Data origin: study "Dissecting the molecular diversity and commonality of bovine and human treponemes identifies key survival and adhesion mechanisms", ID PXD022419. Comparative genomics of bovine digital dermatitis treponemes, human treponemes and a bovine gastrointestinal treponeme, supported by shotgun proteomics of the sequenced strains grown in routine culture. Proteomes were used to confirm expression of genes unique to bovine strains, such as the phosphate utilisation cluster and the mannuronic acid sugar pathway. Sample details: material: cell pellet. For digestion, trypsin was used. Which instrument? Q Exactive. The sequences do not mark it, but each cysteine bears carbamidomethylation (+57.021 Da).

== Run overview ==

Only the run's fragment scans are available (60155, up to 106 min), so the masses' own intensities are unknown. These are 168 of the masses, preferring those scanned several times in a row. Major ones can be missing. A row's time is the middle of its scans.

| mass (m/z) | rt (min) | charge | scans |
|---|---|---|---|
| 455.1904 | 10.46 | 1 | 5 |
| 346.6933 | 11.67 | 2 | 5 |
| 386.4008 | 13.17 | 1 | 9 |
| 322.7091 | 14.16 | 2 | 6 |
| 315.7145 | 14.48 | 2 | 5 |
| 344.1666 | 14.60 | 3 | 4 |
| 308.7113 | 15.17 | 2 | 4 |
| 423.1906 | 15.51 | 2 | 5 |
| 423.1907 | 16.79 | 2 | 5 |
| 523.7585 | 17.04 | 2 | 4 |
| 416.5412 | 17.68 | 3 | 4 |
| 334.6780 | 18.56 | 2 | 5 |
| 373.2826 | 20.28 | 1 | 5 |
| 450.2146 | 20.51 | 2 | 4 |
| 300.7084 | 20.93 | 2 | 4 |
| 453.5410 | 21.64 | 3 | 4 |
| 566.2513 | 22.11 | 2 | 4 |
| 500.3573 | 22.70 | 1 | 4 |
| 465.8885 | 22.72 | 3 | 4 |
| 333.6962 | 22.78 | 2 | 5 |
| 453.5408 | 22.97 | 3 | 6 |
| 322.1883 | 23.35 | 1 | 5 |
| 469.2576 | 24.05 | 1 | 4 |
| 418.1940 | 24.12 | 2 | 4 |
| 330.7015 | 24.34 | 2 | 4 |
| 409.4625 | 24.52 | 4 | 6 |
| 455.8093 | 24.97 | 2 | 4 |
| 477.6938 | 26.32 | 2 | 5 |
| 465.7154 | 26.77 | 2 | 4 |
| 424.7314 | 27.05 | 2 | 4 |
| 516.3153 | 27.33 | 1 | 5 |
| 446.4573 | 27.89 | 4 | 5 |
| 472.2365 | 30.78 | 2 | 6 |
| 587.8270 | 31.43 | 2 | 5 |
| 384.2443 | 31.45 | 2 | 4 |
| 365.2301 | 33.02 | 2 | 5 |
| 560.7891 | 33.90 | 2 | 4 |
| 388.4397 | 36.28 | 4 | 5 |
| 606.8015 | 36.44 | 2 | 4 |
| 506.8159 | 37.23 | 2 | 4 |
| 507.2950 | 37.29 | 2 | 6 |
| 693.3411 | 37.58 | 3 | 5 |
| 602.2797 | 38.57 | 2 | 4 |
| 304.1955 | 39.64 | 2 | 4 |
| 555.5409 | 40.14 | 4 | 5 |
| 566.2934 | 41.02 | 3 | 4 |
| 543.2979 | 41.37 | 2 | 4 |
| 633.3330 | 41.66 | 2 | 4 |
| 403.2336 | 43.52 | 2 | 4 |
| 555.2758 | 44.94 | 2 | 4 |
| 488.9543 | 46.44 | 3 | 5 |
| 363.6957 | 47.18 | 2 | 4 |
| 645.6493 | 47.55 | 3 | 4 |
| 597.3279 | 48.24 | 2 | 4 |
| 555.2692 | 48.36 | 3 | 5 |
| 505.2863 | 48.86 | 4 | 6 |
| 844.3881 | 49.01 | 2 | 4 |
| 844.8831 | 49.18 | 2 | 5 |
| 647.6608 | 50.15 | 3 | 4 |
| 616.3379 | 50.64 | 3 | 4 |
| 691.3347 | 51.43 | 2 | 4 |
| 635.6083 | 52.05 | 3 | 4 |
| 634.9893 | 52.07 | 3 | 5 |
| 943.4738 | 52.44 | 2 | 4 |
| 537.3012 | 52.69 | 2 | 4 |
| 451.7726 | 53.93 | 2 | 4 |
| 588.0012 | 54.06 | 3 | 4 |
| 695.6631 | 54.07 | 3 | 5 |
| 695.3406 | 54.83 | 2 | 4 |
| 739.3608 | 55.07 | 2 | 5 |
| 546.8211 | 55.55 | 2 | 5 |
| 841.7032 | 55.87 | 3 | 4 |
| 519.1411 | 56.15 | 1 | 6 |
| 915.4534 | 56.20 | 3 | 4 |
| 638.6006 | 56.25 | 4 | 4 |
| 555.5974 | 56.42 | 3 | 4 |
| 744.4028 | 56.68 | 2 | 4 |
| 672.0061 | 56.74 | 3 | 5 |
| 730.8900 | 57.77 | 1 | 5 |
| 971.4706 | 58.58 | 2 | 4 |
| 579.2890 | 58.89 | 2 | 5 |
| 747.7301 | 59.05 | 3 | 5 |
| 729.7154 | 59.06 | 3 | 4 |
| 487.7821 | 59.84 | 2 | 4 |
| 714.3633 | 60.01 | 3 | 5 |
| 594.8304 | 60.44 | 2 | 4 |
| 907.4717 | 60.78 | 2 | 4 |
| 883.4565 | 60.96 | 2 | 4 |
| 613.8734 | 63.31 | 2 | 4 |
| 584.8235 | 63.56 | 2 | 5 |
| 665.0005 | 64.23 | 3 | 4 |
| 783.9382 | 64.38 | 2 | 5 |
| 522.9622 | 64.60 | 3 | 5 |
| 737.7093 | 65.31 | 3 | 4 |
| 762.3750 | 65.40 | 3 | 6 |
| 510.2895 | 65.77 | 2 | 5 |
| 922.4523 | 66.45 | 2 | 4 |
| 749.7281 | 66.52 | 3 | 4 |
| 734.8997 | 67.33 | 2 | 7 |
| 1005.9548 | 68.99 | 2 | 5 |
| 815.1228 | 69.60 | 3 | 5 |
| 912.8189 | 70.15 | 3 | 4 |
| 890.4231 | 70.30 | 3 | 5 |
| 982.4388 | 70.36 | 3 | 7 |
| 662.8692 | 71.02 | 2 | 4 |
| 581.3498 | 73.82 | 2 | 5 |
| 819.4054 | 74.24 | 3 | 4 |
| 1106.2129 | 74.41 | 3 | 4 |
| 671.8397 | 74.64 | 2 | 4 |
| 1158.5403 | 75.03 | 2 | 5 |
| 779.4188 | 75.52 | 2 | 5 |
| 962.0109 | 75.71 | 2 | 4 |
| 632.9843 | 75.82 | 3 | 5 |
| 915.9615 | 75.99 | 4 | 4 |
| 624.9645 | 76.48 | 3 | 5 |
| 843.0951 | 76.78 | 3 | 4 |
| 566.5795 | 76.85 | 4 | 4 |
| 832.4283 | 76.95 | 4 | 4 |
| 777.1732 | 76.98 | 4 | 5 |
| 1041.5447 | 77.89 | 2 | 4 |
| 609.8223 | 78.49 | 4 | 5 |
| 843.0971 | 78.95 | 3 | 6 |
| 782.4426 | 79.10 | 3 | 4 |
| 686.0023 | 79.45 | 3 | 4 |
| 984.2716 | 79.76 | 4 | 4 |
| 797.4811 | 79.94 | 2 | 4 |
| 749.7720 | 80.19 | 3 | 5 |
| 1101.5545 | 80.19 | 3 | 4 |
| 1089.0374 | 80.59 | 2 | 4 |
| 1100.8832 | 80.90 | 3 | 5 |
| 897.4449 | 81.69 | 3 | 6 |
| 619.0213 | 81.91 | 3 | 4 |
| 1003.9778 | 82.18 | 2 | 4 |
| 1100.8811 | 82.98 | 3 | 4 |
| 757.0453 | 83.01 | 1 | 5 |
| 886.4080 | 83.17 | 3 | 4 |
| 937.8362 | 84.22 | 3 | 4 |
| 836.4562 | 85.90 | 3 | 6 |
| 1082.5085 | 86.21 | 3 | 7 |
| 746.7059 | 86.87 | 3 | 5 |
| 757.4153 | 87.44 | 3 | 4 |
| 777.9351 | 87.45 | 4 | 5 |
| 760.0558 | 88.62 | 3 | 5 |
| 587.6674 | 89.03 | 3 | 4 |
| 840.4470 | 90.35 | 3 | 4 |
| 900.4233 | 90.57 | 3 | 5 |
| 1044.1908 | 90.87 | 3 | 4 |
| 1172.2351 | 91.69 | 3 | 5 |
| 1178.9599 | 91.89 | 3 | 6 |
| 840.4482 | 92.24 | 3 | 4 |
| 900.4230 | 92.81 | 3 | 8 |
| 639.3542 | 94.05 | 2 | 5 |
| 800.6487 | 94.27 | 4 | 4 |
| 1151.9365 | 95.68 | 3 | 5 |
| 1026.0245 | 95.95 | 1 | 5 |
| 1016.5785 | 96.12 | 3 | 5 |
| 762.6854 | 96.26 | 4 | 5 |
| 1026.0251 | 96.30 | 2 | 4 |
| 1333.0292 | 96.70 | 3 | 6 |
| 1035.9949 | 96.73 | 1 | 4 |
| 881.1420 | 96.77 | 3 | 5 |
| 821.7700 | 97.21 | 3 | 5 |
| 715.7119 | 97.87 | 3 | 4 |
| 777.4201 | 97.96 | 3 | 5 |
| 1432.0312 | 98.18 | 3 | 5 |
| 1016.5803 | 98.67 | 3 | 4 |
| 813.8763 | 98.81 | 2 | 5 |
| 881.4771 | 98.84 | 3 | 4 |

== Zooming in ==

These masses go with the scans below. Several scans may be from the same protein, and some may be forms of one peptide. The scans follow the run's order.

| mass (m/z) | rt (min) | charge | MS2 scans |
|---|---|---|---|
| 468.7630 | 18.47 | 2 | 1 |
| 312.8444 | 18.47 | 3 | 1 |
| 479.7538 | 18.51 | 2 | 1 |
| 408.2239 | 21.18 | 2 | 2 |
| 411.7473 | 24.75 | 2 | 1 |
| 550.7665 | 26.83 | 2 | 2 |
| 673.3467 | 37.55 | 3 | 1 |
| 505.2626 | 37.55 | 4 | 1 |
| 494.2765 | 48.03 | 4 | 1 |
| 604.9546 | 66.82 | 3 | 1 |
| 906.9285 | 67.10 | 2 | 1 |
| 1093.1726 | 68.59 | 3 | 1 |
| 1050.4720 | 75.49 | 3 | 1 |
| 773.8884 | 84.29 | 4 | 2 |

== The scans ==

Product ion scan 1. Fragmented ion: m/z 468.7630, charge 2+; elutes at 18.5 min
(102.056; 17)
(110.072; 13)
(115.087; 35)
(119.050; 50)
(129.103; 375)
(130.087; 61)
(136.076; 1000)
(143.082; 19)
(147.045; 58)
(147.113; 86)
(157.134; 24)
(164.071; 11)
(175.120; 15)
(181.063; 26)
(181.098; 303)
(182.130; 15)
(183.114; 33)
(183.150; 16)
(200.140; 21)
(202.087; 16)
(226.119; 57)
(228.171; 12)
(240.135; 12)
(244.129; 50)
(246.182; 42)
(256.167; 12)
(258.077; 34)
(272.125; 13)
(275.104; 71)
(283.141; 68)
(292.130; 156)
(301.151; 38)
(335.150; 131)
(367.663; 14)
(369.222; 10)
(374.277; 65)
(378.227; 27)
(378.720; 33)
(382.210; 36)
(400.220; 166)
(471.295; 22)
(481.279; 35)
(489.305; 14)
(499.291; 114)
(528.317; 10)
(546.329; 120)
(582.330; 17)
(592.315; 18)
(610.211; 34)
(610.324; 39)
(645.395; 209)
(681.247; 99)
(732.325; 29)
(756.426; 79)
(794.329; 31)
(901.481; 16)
Peak identities:
147.113,y1
246.182,y2
374.277,y3
489.305,y4
546.329,y5
645.395,y6
292.130,b2
129.103,y1-H2O
130.087,y1-NH3
228.171,y2-H2O
471.295,y4-H2O
528.317,y5-H2O
756.426,y7-NH3
378.227,y7-H2O++
378.720,y7-NH3++
275.104,b2-NH3
244.129,internal-DK
272.125,internal-VGD
301.151,internal-GDK
400.220,internal-VGDK
136.076,imm Y
Interpretation: YQVGDKVK [99%]
Source protein: Cytidylate kinase (rpsA, A0A0B7GP67, Treponema phagedenis)
Another precursor seems to contribute: AAIACDCR (2+, m/z 468.71): b2 143.082, y1 175.120, b3 256.167, y2 335.150, y4 610.211, y5 681.247, y6 794.329

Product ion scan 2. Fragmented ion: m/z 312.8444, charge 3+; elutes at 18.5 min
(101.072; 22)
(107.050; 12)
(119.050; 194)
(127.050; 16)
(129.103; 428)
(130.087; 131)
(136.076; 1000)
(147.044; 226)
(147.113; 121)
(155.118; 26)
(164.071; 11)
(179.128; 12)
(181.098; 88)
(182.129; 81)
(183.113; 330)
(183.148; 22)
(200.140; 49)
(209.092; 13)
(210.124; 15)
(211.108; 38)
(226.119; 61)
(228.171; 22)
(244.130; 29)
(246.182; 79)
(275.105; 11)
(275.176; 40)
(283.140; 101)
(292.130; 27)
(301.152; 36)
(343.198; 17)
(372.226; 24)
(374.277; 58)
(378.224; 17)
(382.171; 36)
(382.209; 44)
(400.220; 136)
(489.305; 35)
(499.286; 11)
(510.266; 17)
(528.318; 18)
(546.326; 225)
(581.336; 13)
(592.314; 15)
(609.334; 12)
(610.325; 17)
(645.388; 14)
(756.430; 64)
The same neutral mass as scan 1, at another charge and at about the same time. Recurring here: scan 1's b2, y1, y2, y3, y4, y5 and y6.
Peak identities:
147.113,y1
246.182,y2
374.277,y3
489.305,y4
546.326,y5
645.388,y6
292.130,b2
129.103,y1-H2O
130.087,y1-NH3
228.171,y2-H2O
179.128,y3-NH3++
528.318,y5-H2O
756.430,y7-NH3
378.224,y7-H2O++
275.105,b2-NH3
244.130,internal-DK
301.152,internal-GDK
343.198,internal-DKV
400.220,internal-VGDK
101.072,imm Q
136.076,imm Y
Interpretation: YQVGDKVK [99%]
Source protein: Cytidylate kinase (rpsA, A0A0B7GP67, Treponema phagedenis)

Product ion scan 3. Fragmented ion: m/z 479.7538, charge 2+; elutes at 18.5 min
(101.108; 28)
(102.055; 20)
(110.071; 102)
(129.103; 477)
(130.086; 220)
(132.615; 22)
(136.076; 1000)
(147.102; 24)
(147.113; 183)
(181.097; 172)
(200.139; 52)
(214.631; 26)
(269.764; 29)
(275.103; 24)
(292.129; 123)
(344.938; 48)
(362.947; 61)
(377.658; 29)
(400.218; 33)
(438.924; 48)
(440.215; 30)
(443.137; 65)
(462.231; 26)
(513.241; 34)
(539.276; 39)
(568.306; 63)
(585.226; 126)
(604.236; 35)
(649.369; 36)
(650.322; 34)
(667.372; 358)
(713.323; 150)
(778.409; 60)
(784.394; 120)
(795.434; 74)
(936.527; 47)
Against scan 1, the neutral mass is about 21.98 Da heavier. Shared peaks include that scan's b2 and y1. Moved by the same mass: scan 1's y5 to 568.306, y6 to 667.372.
Peak identities:
147.113,y1
568.306,y5
667.372,y6
795.434,y7
292.129,b2
585.226,b5
713.323,b6
129.103,y1-H2O
130.086,y1-NH3
649.369,y6-H2O
778.409,y7-NH3
275.103,b2-NH3
101.108,imm K
136.076,imm Y
Interpretation: YQVGDKVK plus a sodium ion in place of a proton (+21.982 Da), site not determined [90%]
Source protein: Cytidylate kinase (rpsA, A0A0B7GP67, Treponema phagedenis)

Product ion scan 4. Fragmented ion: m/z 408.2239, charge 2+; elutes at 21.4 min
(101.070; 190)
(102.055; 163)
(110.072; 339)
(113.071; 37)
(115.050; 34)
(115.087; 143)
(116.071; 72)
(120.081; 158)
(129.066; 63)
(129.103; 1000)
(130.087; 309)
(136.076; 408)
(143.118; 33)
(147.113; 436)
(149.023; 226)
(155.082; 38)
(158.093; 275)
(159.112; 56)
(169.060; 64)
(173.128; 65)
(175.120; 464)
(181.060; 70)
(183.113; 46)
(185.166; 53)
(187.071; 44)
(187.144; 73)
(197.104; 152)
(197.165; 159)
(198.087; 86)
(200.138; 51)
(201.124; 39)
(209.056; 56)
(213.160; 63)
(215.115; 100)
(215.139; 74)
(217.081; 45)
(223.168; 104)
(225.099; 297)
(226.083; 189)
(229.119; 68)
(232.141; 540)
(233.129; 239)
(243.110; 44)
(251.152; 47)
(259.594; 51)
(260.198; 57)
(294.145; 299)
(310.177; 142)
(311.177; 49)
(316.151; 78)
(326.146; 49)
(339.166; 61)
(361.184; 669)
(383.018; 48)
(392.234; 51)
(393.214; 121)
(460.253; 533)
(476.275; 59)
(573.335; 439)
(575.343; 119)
Peak identities:
175.120,y1
232.141,y2
361.184,y3
460.253,y4
573.335,y5
243.110,b2
158.093,y1-NH3
225.099,b2-H2O
226.083,b2-NH3
339.166,b3-NH3
101.070,a1
215.115,a2
102.055,imm E
Interpretation: QNLVEGR [99%]
Source protein: Cytidylate kinase (rpsA, A0A0B7GP67, Treponema phagedenis)

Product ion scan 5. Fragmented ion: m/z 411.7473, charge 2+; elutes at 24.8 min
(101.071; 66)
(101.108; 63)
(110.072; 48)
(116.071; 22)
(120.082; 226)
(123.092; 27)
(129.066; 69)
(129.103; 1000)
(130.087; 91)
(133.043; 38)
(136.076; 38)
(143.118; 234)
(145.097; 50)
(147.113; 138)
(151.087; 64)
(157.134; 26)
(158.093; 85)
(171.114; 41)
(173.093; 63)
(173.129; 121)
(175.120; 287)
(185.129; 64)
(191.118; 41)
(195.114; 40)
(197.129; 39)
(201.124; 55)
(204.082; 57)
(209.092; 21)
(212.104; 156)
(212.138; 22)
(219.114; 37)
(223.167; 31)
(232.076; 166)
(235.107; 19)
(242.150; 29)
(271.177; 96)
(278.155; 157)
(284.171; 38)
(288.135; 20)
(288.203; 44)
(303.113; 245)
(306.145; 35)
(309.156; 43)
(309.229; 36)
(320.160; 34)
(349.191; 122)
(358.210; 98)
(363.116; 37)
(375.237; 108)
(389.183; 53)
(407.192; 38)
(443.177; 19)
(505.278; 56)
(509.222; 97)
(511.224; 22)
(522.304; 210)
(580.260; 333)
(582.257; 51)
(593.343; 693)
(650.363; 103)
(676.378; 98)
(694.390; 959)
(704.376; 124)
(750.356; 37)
Peak identities:
175.120,y1
288.203,y2
375.237,y3
522.304,y4
593.343,y5
694.390,y6
158.093,y1-NH3
271.177,y2-NH3
358.210,y3-NH3
505.278,y4-NH3
676.378,y6-H2O
212.138,b2-H2O
101.108,a1
145.097,internal-TA-CO
173.093,internal-TA
173.129,internal-SI-CO
191.118,internal-AF-CO
201.124,internal-SI
219.114,internal-AF
235.107,internal-FS
288.135,internal-AFS-H2O
306.145,internal-AFS
320.160,internal-TAF
407.192,internal-TAFS
120.082,imm F
Interpretation: KTAFSIR [99%]
Source protein: Cytidylate kinase (rpsA, A0A0B7GP67, Treponema phagedenis)
Another precursor seems to contribute: AGIACAMK (2+, m/z 411.21): b2 129.066, y1 147.113, b3 242.150, y2 278.155, y3 349.191, y4 509.222, y5 580.260

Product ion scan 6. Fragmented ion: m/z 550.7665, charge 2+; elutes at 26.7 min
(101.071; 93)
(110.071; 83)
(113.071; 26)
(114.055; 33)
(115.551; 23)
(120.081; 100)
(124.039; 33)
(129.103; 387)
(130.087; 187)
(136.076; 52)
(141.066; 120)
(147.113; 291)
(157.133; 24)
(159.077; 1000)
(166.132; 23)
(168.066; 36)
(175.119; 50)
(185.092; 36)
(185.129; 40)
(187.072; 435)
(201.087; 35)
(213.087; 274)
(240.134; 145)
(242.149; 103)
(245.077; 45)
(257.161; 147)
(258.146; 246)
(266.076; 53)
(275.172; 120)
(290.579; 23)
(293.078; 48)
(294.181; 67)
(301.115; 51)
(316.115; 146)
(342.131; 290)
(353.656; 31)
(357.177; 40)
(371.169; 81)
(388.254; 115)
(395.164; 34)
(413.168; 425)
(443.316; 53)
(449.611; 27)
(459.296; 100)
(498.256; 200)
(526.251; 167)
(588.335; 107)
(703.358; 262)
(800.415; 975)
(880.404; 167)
Peak identities:
147.113,y1
275.172,y2
388.254,y3
459.296,y4
588.335,y5
703.358,y6
800.415,y7
187.072,b2
301.115,b3
129.103,y1-H2O
130.087,y1-NH3
257.161,y2-H2O
258.146,y2-NH3
159.077,a2
157.133,internal-AL-CO
185.092,internal-PD-CO
185.129,internal-AL
201.087,internal-EA
213.087,internal-PD
242.149,internal-LQ
245.077,internal-DE
316.115,internal-DEA
342.131,internal-PDE
413.168,internal-PDEA
526.251,internal-PDEAL
101.071,imm Q
Interpretation: DANPDEALQK [99%]
Source protein: Cytidylate kinase (rpsA, A0A0B7GP67, Treponema phagedenis)

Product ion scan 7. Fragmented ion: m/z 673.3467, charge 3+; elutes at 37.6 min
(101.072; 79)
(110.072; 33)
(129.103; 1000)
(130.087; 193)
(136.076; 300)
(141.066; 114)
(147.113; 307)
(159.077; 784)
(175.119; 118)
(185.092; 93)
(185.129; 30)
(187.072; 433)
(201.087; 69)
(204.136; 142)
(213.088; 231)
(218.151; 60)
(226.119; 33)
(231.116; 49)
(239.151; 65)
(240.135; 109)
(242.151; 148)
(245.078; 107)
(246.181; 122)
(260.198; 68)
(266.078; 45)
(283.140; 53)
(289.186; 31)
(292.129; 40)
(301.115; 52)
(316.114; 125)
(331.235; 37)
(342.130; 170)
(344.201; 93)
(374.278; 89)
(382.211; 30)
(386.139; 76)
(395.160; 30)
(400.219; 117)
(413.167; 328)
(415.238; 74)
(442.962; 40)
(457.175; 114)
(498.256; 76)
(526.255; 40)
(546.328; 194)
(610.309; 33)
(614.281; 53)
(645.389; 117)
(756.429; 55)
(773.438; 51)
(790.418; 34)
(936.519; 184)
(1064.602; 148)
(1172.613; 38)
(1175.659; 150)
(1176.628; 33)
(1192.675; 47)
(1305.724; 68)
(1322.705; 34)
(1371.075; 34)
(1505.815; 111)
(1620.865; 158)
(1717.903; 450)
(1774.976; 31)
Relative to scan 6, this peptide measures about 917.50 Da heavier. Shared peaks include that scan's b2, b3 and y1. Shifted by that mass: scan 6's y2 to 1192.675 (y10 here), y5 to 1505.815 (y13 here), y6 to 1620.865 (y14 here), y7 to 1717.903 (y15 here).
Peak identities:
147.113,y1
246.181,y2
374.278,y3
546.328,y5
645.389,y6
773.438,y7
936.519,y8
1064.602,y9
1192.675,y10
1505.815,y13
1620.865,y14
1717.903,y15
187.072,b2
301.115,b3
129.103,y1-H2O
130.087,y1-NH3
756.429,y7-NH3
1175.659,y10-NH3
614.281,b11-H2O++
159.077,a2
185.092,internal-PD-CO
185.129,internal-AL
201.087,internal-EA
213.088,internal-PD
242.151,internal-LQ
245.078,internal-DE
283.140,internal-ANP
292.129,internal-YQ
316.114,internal-DEA
342.130,internal-PDE
400.219,internal-VGDK
413.167,internal-PDEA
526.255,internal-PDEAL
101.072,imm Q
136.076,imm Y
Interpretation: DANPDEALQKYQVGDKVK [99%]
Source protein: Cytidylate kinase (rpsA, A0A0B7GP67, Treponema phagedenis)

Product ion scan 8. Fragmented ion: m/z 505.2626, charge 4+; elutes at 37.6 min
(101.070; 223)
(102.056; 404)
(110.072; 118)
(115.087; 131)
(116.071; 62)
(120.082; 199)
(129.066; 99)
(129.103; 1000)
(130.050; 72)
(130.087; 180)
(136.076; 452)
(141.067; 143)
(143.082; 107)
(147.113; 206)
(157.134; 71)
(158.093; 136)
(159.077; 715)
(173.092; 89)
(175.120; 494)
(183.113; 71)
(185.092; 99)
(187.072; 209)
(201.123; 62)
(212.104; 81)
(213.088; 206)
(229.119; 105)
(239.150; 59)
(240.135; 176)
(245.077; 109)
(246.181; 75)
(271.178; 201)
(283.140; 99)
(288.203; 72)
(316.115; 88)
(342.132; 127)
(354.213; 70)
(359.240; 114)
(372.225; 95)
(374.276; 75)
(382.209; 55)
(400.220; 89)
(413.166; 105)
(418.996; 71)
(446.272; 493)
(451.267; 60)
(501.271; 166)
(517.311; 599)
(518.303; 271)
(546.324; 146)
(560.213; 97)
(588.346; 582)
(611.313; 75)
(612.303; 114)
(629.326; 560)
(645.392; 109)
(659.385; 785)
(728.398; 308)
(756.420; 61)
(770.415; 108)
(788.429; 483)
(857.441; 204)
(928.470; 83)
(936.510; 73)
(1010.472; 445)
The same neutral mass as scan 7, in a different charge state and at about the same time. The peaks in common include scan 7's b2, y1, y2, y3, y5, y6 and y8.
Peak identities:
147.113,y1
246.181,y2
374.276,y3
546.324,y5
645.392,y6
936.510,y8
187.072,b2
129.103,y1-H2O
130.087,y1-NH3
756.420,y7-NH3
159.077,a2
101.070,imm Q
102.056,imm E
136.076,imm Y
Interpretation: DANPDEALQKYQVGDKVK [90%]
Source protein: Cytidylate kinase (rpsA, A0A0B7GP67, Treponema phagedenis)
Another precursor seems to contribute: KAATEQVEAAASALR (3+, m/z 505.94): y1 175.120, b3 271.178, y2 288.203, y3 359.240, b4 372.225, y4 446.272, y5 517.311, y6 588.346, b6 629.326, y7 659.385, b7 728.398, y8 788.429, b8 857.441, b9 928.470

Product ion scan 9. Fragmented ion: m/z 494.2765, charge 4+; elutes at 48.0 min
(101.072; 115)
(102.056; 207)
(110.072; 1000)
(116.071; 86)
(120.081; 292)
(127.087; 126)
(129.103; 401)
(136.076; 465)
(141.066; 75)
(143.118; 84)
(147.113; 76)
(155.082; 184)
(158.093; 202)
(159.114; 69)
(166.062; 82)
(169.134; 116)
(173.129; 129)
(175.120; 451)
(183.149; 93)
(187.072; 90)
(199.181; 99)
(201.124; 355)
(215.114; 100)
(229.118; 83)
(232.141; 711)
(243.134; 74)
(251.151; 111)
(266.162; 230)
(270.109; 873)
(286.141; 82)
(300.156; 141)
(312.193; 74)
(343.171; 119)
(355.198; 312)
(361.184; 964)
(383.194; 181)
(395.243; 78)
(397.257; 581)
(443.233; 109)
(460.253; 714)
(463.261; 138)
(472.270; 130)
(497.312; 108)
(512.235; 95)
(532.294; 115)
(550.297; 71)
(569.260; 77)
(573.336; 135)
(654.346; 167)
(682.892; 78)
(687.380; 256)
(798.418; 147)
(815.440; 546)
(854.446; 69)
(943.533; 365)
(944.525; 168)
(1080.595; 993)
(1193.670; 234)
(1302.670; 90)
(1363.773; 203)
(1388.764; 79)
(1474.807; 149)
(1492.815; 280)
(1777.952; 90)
Against scan 4, the neutral mass is about 1158.64 Da heavier. The peaks in common include scan 4's y1, y2, y3, y4 and y5.
Peak identities:
175.120,y1
232.141,y2
361.184,y3
460.253,y4
573.336,y5
687.380,y6
815.440,y7
943.533,y8
472.270,y8++
1080.595,y9
1193.670,y10
1363.773,y12
1492.815,y13
1777.952,y16
158.093,y1-NH3
215.114,y2-NH3
343.171,y3-H2O
798.418,y7-NH3
463.261,y8-H2O++
1474.807,y13-H2O
169.134,a2
127.087,internal-PG-CO
155.082,internal-PG
187.072,internal-EG
201.124,internal-DI-CO
229.118,internal-DI
243.134,internal-IE
251.151,internal-IH
266.162,internal-HK
270.109,internal-PGD
286.141,internal-GDI
300.156,internal-IEG
383.194,internal-PGDI
512.235,internal-PGDIE
569.260,internal-PGDIEG
101.072,imm Q
102.056,imm E
110.072,imm H
Interpretation: VPGDIEGLIHKQNLVEGR [99%]
Source protein: Cytidylate kinase (rpsA, A0A0B7GP67, Treponema phagedenis)

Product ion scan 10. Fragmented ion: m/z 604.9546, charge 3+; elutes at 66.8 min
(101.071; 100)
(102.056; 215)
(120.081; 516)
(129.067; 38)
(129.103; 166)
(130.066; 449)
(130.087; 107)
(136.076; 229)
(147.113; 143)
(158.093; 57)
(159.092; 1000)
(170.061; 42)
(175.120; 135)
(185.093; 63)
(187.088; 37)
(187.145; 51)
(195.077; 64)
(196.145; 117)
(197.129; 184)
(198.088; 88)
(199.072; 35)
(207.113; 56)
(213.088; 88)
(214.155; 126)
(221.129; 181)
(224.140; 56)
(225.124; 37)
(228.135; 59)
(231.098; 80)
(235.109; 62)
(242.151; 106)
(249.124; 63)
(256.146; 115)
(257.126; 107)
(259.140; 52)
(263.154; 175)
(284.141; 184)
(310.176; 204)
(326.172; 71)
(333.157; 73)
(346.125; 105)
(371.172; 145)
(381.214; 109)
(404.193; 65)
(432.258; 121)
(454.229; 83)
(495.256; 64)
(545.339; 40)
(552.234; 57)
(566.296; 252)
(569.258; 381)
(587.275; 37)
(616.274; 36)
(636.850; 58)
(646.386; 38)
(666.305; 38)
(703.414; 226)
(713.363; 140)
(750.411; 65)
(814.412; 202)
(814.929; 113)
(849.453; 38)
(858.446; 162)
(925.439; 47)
Peak identities:
147.113,y1
310.176,y2
381.214,y3
495.256,y4
566.296,y5
713.363,y6
814.412,y7
242.151,b2
587.275,b5
129.103,y1-H2O
130.087,y1-NH3
925.439,y8-H2O
224.140,b2-H2O
225.124,b2-NH3
326.172,b3-NH3
454.229,b4-H2O
569.258,b5-H2O
666.305,b6-H2O
101.071,a1
214.155,a2
185.093,internal-DP-CO
207.113,internal-AY-CO
213.088,internal-DP
221.129,internal-TF-CO
231.098,internal-TE
235.109,internal-AY
249.124,internal-TF
256.146,internal-PW-CO
257.126,internal-ANA
284.141,internal-PW
333.157,internal-FAN
346.125,internal-TED
404.193,internal-FANA
102.056,imm E
120.081,imm F
136.076,imm Y
159.092,imm W
Interpretation: QLTEDPWETFANAYK [99%]
Source protein: Cytidylate kinase (rpsA, A0A0B7GP67, Treponema phagedenis)

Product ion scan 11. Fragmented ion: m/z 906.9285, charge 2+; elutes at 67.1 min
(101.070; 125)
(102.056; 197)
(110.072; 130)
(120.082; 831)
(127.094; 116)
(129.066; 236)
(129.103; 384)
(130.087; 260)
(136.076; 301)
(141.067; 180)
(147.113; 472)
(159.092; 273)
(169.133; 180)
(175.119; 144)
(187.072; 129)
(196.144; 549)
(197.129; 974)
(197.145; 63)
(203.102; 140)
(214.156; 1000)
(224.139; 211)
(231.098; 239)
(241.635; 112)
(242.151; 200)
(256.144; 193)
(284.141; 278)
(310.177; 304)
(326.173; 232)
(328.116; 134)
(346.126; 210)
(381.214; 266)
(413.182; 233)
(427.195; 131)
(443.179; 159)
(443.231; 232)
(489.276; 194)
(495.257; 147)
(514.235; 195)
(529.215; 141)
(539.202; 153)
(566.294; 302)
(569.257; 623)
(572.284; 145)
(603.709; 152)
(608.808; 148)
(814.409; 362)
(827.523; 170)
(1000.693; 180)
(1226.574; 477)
Same neutral mass as scan 10, in a different charge state and at about the same time. Recurring here: that scan's b2, y1, y2, y3, y4, y5 and y7.
Peak identities:
147.113,y1
310.177,y2
381.214,y3
495.257,y4
566.294,y5
814.409,y7
1226.574,y10
242.151,b2
129.103,y1-H2O
130.087,y1-NH3
224.139,b2-H2O
326.173,b3-NH3
569.257,b5-H2O
101.070,a1
214.156,a2
203.102,internal-TE-CO
231.098,internal-TE
256.144,internal-PW-CO
284.141,internal-PW
328.116,internal-TED-H2O
346.126,internal-TED
413.182,internal-PWE
443.179,internal-TEDP
102.056,imm E
120.082,imm F
136.076,imm Y
159.092,imm W
Interpretation: QLTEDPWETFANAYK [99%]
Source protein: Cytidylate kinase (rpsA, A0A0B7GP67, Treponema phagedenis)

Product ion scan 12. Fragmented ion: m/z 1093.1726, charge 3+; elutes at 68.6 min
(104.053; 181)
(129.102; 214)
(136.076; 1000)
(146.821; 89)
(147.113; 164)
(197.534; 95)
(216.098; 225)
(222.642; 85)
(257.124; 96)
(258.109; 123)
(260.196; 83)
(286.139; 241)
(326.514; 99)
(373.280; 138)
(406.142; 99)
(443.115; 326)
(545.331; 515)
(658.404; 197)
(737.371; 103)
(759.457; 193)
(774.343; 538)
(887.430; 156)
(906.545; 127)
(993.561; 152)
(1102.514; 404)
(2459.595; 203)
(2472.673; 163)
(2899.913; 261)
Peak identities:
147.113,y1
260.196,y2
373.280,y3
545.331,y5
658.404,y6
759.457,y7
993.561,y9
774.343,b6
887.430,b7
1102.514,b9
129.102,y1-H2O
216.098,internal-SQ
257.124,internal-QQ
258.109,internal-QE
286.139,internal-LGD
104.053,imm M
136.076,imm Y
Interpretation: KMQQEEISQYMASGQEDDADSFTLGDLLK [90%]
Source protein: Cytidylate kinase (rpsA, A0A0B7GP67, Treponema phagedenis)

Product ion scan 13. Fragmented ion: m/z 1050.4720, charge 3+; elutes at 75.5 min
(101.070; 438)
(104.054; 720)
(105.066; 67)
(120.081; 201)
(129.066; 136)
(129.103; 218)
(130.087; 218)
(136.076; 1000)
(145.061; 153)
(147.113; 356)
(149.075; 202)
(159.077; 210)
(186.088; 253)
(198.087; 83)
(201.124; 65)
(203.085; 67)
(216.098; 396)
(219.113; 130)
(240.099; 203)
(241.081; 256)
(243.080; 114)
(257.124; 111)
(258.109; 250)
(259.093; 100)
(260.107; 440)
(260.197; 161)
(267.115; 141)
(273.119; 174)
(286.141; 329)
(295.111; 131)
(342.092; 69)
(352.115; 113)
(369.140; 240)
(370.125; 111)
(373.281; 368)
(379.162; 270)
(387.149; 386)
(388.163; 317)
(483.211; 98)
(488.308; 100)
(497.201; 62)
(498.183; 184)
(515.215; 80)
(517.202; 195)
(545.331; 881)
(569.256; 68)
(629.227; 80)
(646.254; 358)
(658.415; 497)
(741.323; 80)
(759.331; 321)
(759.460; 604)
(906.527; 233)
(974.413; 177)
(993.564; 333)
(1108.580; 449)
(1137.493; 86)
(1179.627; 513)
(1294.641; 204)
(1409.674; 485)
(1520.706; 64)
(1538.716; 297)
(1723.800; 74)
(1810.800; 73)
Compared with scan 12, the neutral mass is about 128.10 Da lighter. Shared peaks include scan 12's y1, y2, y3, y5, y6, y7 and y9. Shifted by that mass: scan 12's b6 to 646.254 (b5 here), b7 to 759.331 (b6 here), b9 to 974.413 (b8 here).
Peak identities:
147.113,y1
260.197,y2
373.281,y3
488.308,y4
545.331,y5
658.415,y6
759.460,y7
906.527,y8
993.564,y9
1108.580,y10
1179.627,y11
1294.641,y12
1409.674,y13
1538.716,y14
1723.800,y16
1810.800,y17
260.107,b2
388.163,b3
517.202,b4
646.254,b5
759.331,b6
974.413,b8
1137.493,b9
129.103,y1-H2O
130.087,y1-NH3
1520.706,y14-H2O
243.080,b2-NH3
629.227,b5-NH3
741.323,b6-H2O
145.061,internal-SG
159.077,internal-AS
186.088,internal-GQ
198.087,internal-SQ-H2O
201.124,internal-IS
203.085,internal-MA
216.098,internal-SQ
240.099,internal-QE-H2O
241.081,internal-EE-H2O
257.124,internal-QQ
258.109,internal-QE
259.093,internal-EE
267.115,internal-YM-CO
273.119,internal-SGQ
286.141,internal-LGD
295.111,internal-YM
369.140,internal-QEE-H2O
379.162,internal-SQY
387.149,internal-QEE
101.070,imm Q
104.054,imm M
120.081,imm F
136.076,imm Y
Interpretation: MQQEEISQYMASGQEDDADSFTLGDLLK [99%]
Source protein: Cytidylate kinase (rpsA, A0A0B7GP67, Treponema phagedenis)

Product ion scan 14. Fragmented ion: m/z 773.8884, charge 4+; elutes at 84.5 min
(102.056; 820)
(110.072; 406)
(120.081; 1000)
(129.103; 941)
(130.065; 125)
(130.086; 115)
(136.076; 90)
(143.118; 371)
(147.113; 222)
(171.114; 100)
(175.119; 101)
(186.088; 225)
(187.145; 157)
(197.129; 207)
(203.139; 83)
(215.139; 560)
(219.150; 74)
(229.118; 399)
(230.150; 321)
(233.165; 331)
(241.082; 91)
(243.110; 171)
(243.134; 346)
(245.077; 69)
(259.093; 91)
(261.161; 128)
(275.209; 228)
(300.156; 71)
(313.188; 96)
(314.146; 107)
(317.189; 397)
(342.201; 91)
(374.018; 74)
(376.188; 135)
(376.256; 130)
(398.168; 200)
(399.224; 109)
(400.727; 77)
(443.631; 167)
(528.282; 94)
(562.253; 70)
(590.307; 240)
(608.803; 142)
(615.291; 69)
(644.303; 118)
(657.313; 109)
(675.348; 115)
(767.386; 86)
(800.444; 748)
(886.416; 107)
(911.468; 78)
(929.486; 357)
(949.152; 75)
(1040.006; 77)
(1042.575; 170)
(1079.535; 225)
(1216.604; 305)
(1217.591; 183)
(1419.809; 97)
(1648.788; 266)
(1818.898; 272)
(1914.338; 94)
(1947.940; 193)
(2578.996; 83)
Peak identities:
147.113,y1
275.209,y2
376.256,y3
1079.535,y9
1216.604,y10
608.803,y10++
767.386,y13++
1648.788,y14
1818.898,y16
1947.940,y17
215.139,b2
528.282,b6
675.348,b7
129.103,y1-H2O
130.086,y1-NH3
197.129,b2-H2O
886.416,b9-NH3
187.145,a2
243.110,internal-NAG
300.156,internal-EGI
314.146,internal-NAGA
342.201,internal-VEL
376.188,internal-FVE
102.056,imm E
110.072,imm H
120.081,imm F
Interpretation: ITNAGAFVELEEGIDGFLHSDDISWTKK [90%]
Source protein: Cytidylate kinase (rpsA, A0A0B7GP67, Treponema phagedenis)

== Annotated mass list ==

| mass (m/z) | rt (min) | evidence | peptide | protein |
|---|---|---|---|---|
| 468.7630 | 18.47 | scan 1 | YQVGDKVK | rpsA |
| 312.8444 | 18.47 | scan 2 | YQVGDKVK | rpsA |
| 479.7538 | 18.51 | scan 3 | YQVGDKVK plus a sodium ion in place of a proton (+21.982 Da), site not determined | rpsA |
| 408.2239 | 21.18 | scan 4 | QNLVEGR | rpsA |
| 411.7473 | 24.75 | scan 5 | KTAFSIR | rpsA |
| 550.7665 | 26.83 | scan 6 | DANPDEALQK | rpsA |
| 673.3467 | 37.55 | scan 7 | DANPDEALQKYQVGDKVK | rpsA |
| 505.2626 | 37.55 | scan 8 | DANPDEALQKYQVGDKVK | rpsA |
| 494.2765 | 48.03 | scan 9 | VPGDIEGLIHKQNLVEGR | rpsA |
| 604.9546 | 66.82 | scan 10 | QLTEDPWETFANAYK | rpsA |
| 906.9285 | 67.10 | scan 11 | QLTEDPWETFANAYK | rpsA |
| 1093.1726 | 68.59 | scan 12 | KMQQEEISQYMASGQEDDADSFTLGDLLK | rpsA |
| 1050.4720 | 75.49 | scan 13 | MQQEEISQYMASGQEDDADSFTLGDLLK | rpsA |
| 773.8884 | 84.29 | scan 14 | ITNAGAFVELEEGIDGFLHSDDISWTKK | rpsA |

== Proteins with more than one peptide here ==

- Scans 1, 2, 3, 4, 5, 6, 7, 8, 9, 10, 11, 12, 13 and 14: 10 peptides of Cytidylate kinase (rpsA, A0A0B7GP67, Treponema phagedenis). These scans cover residues 616-643, 677-691, 712-747, 759-765 and 770-798 of its 803 residues.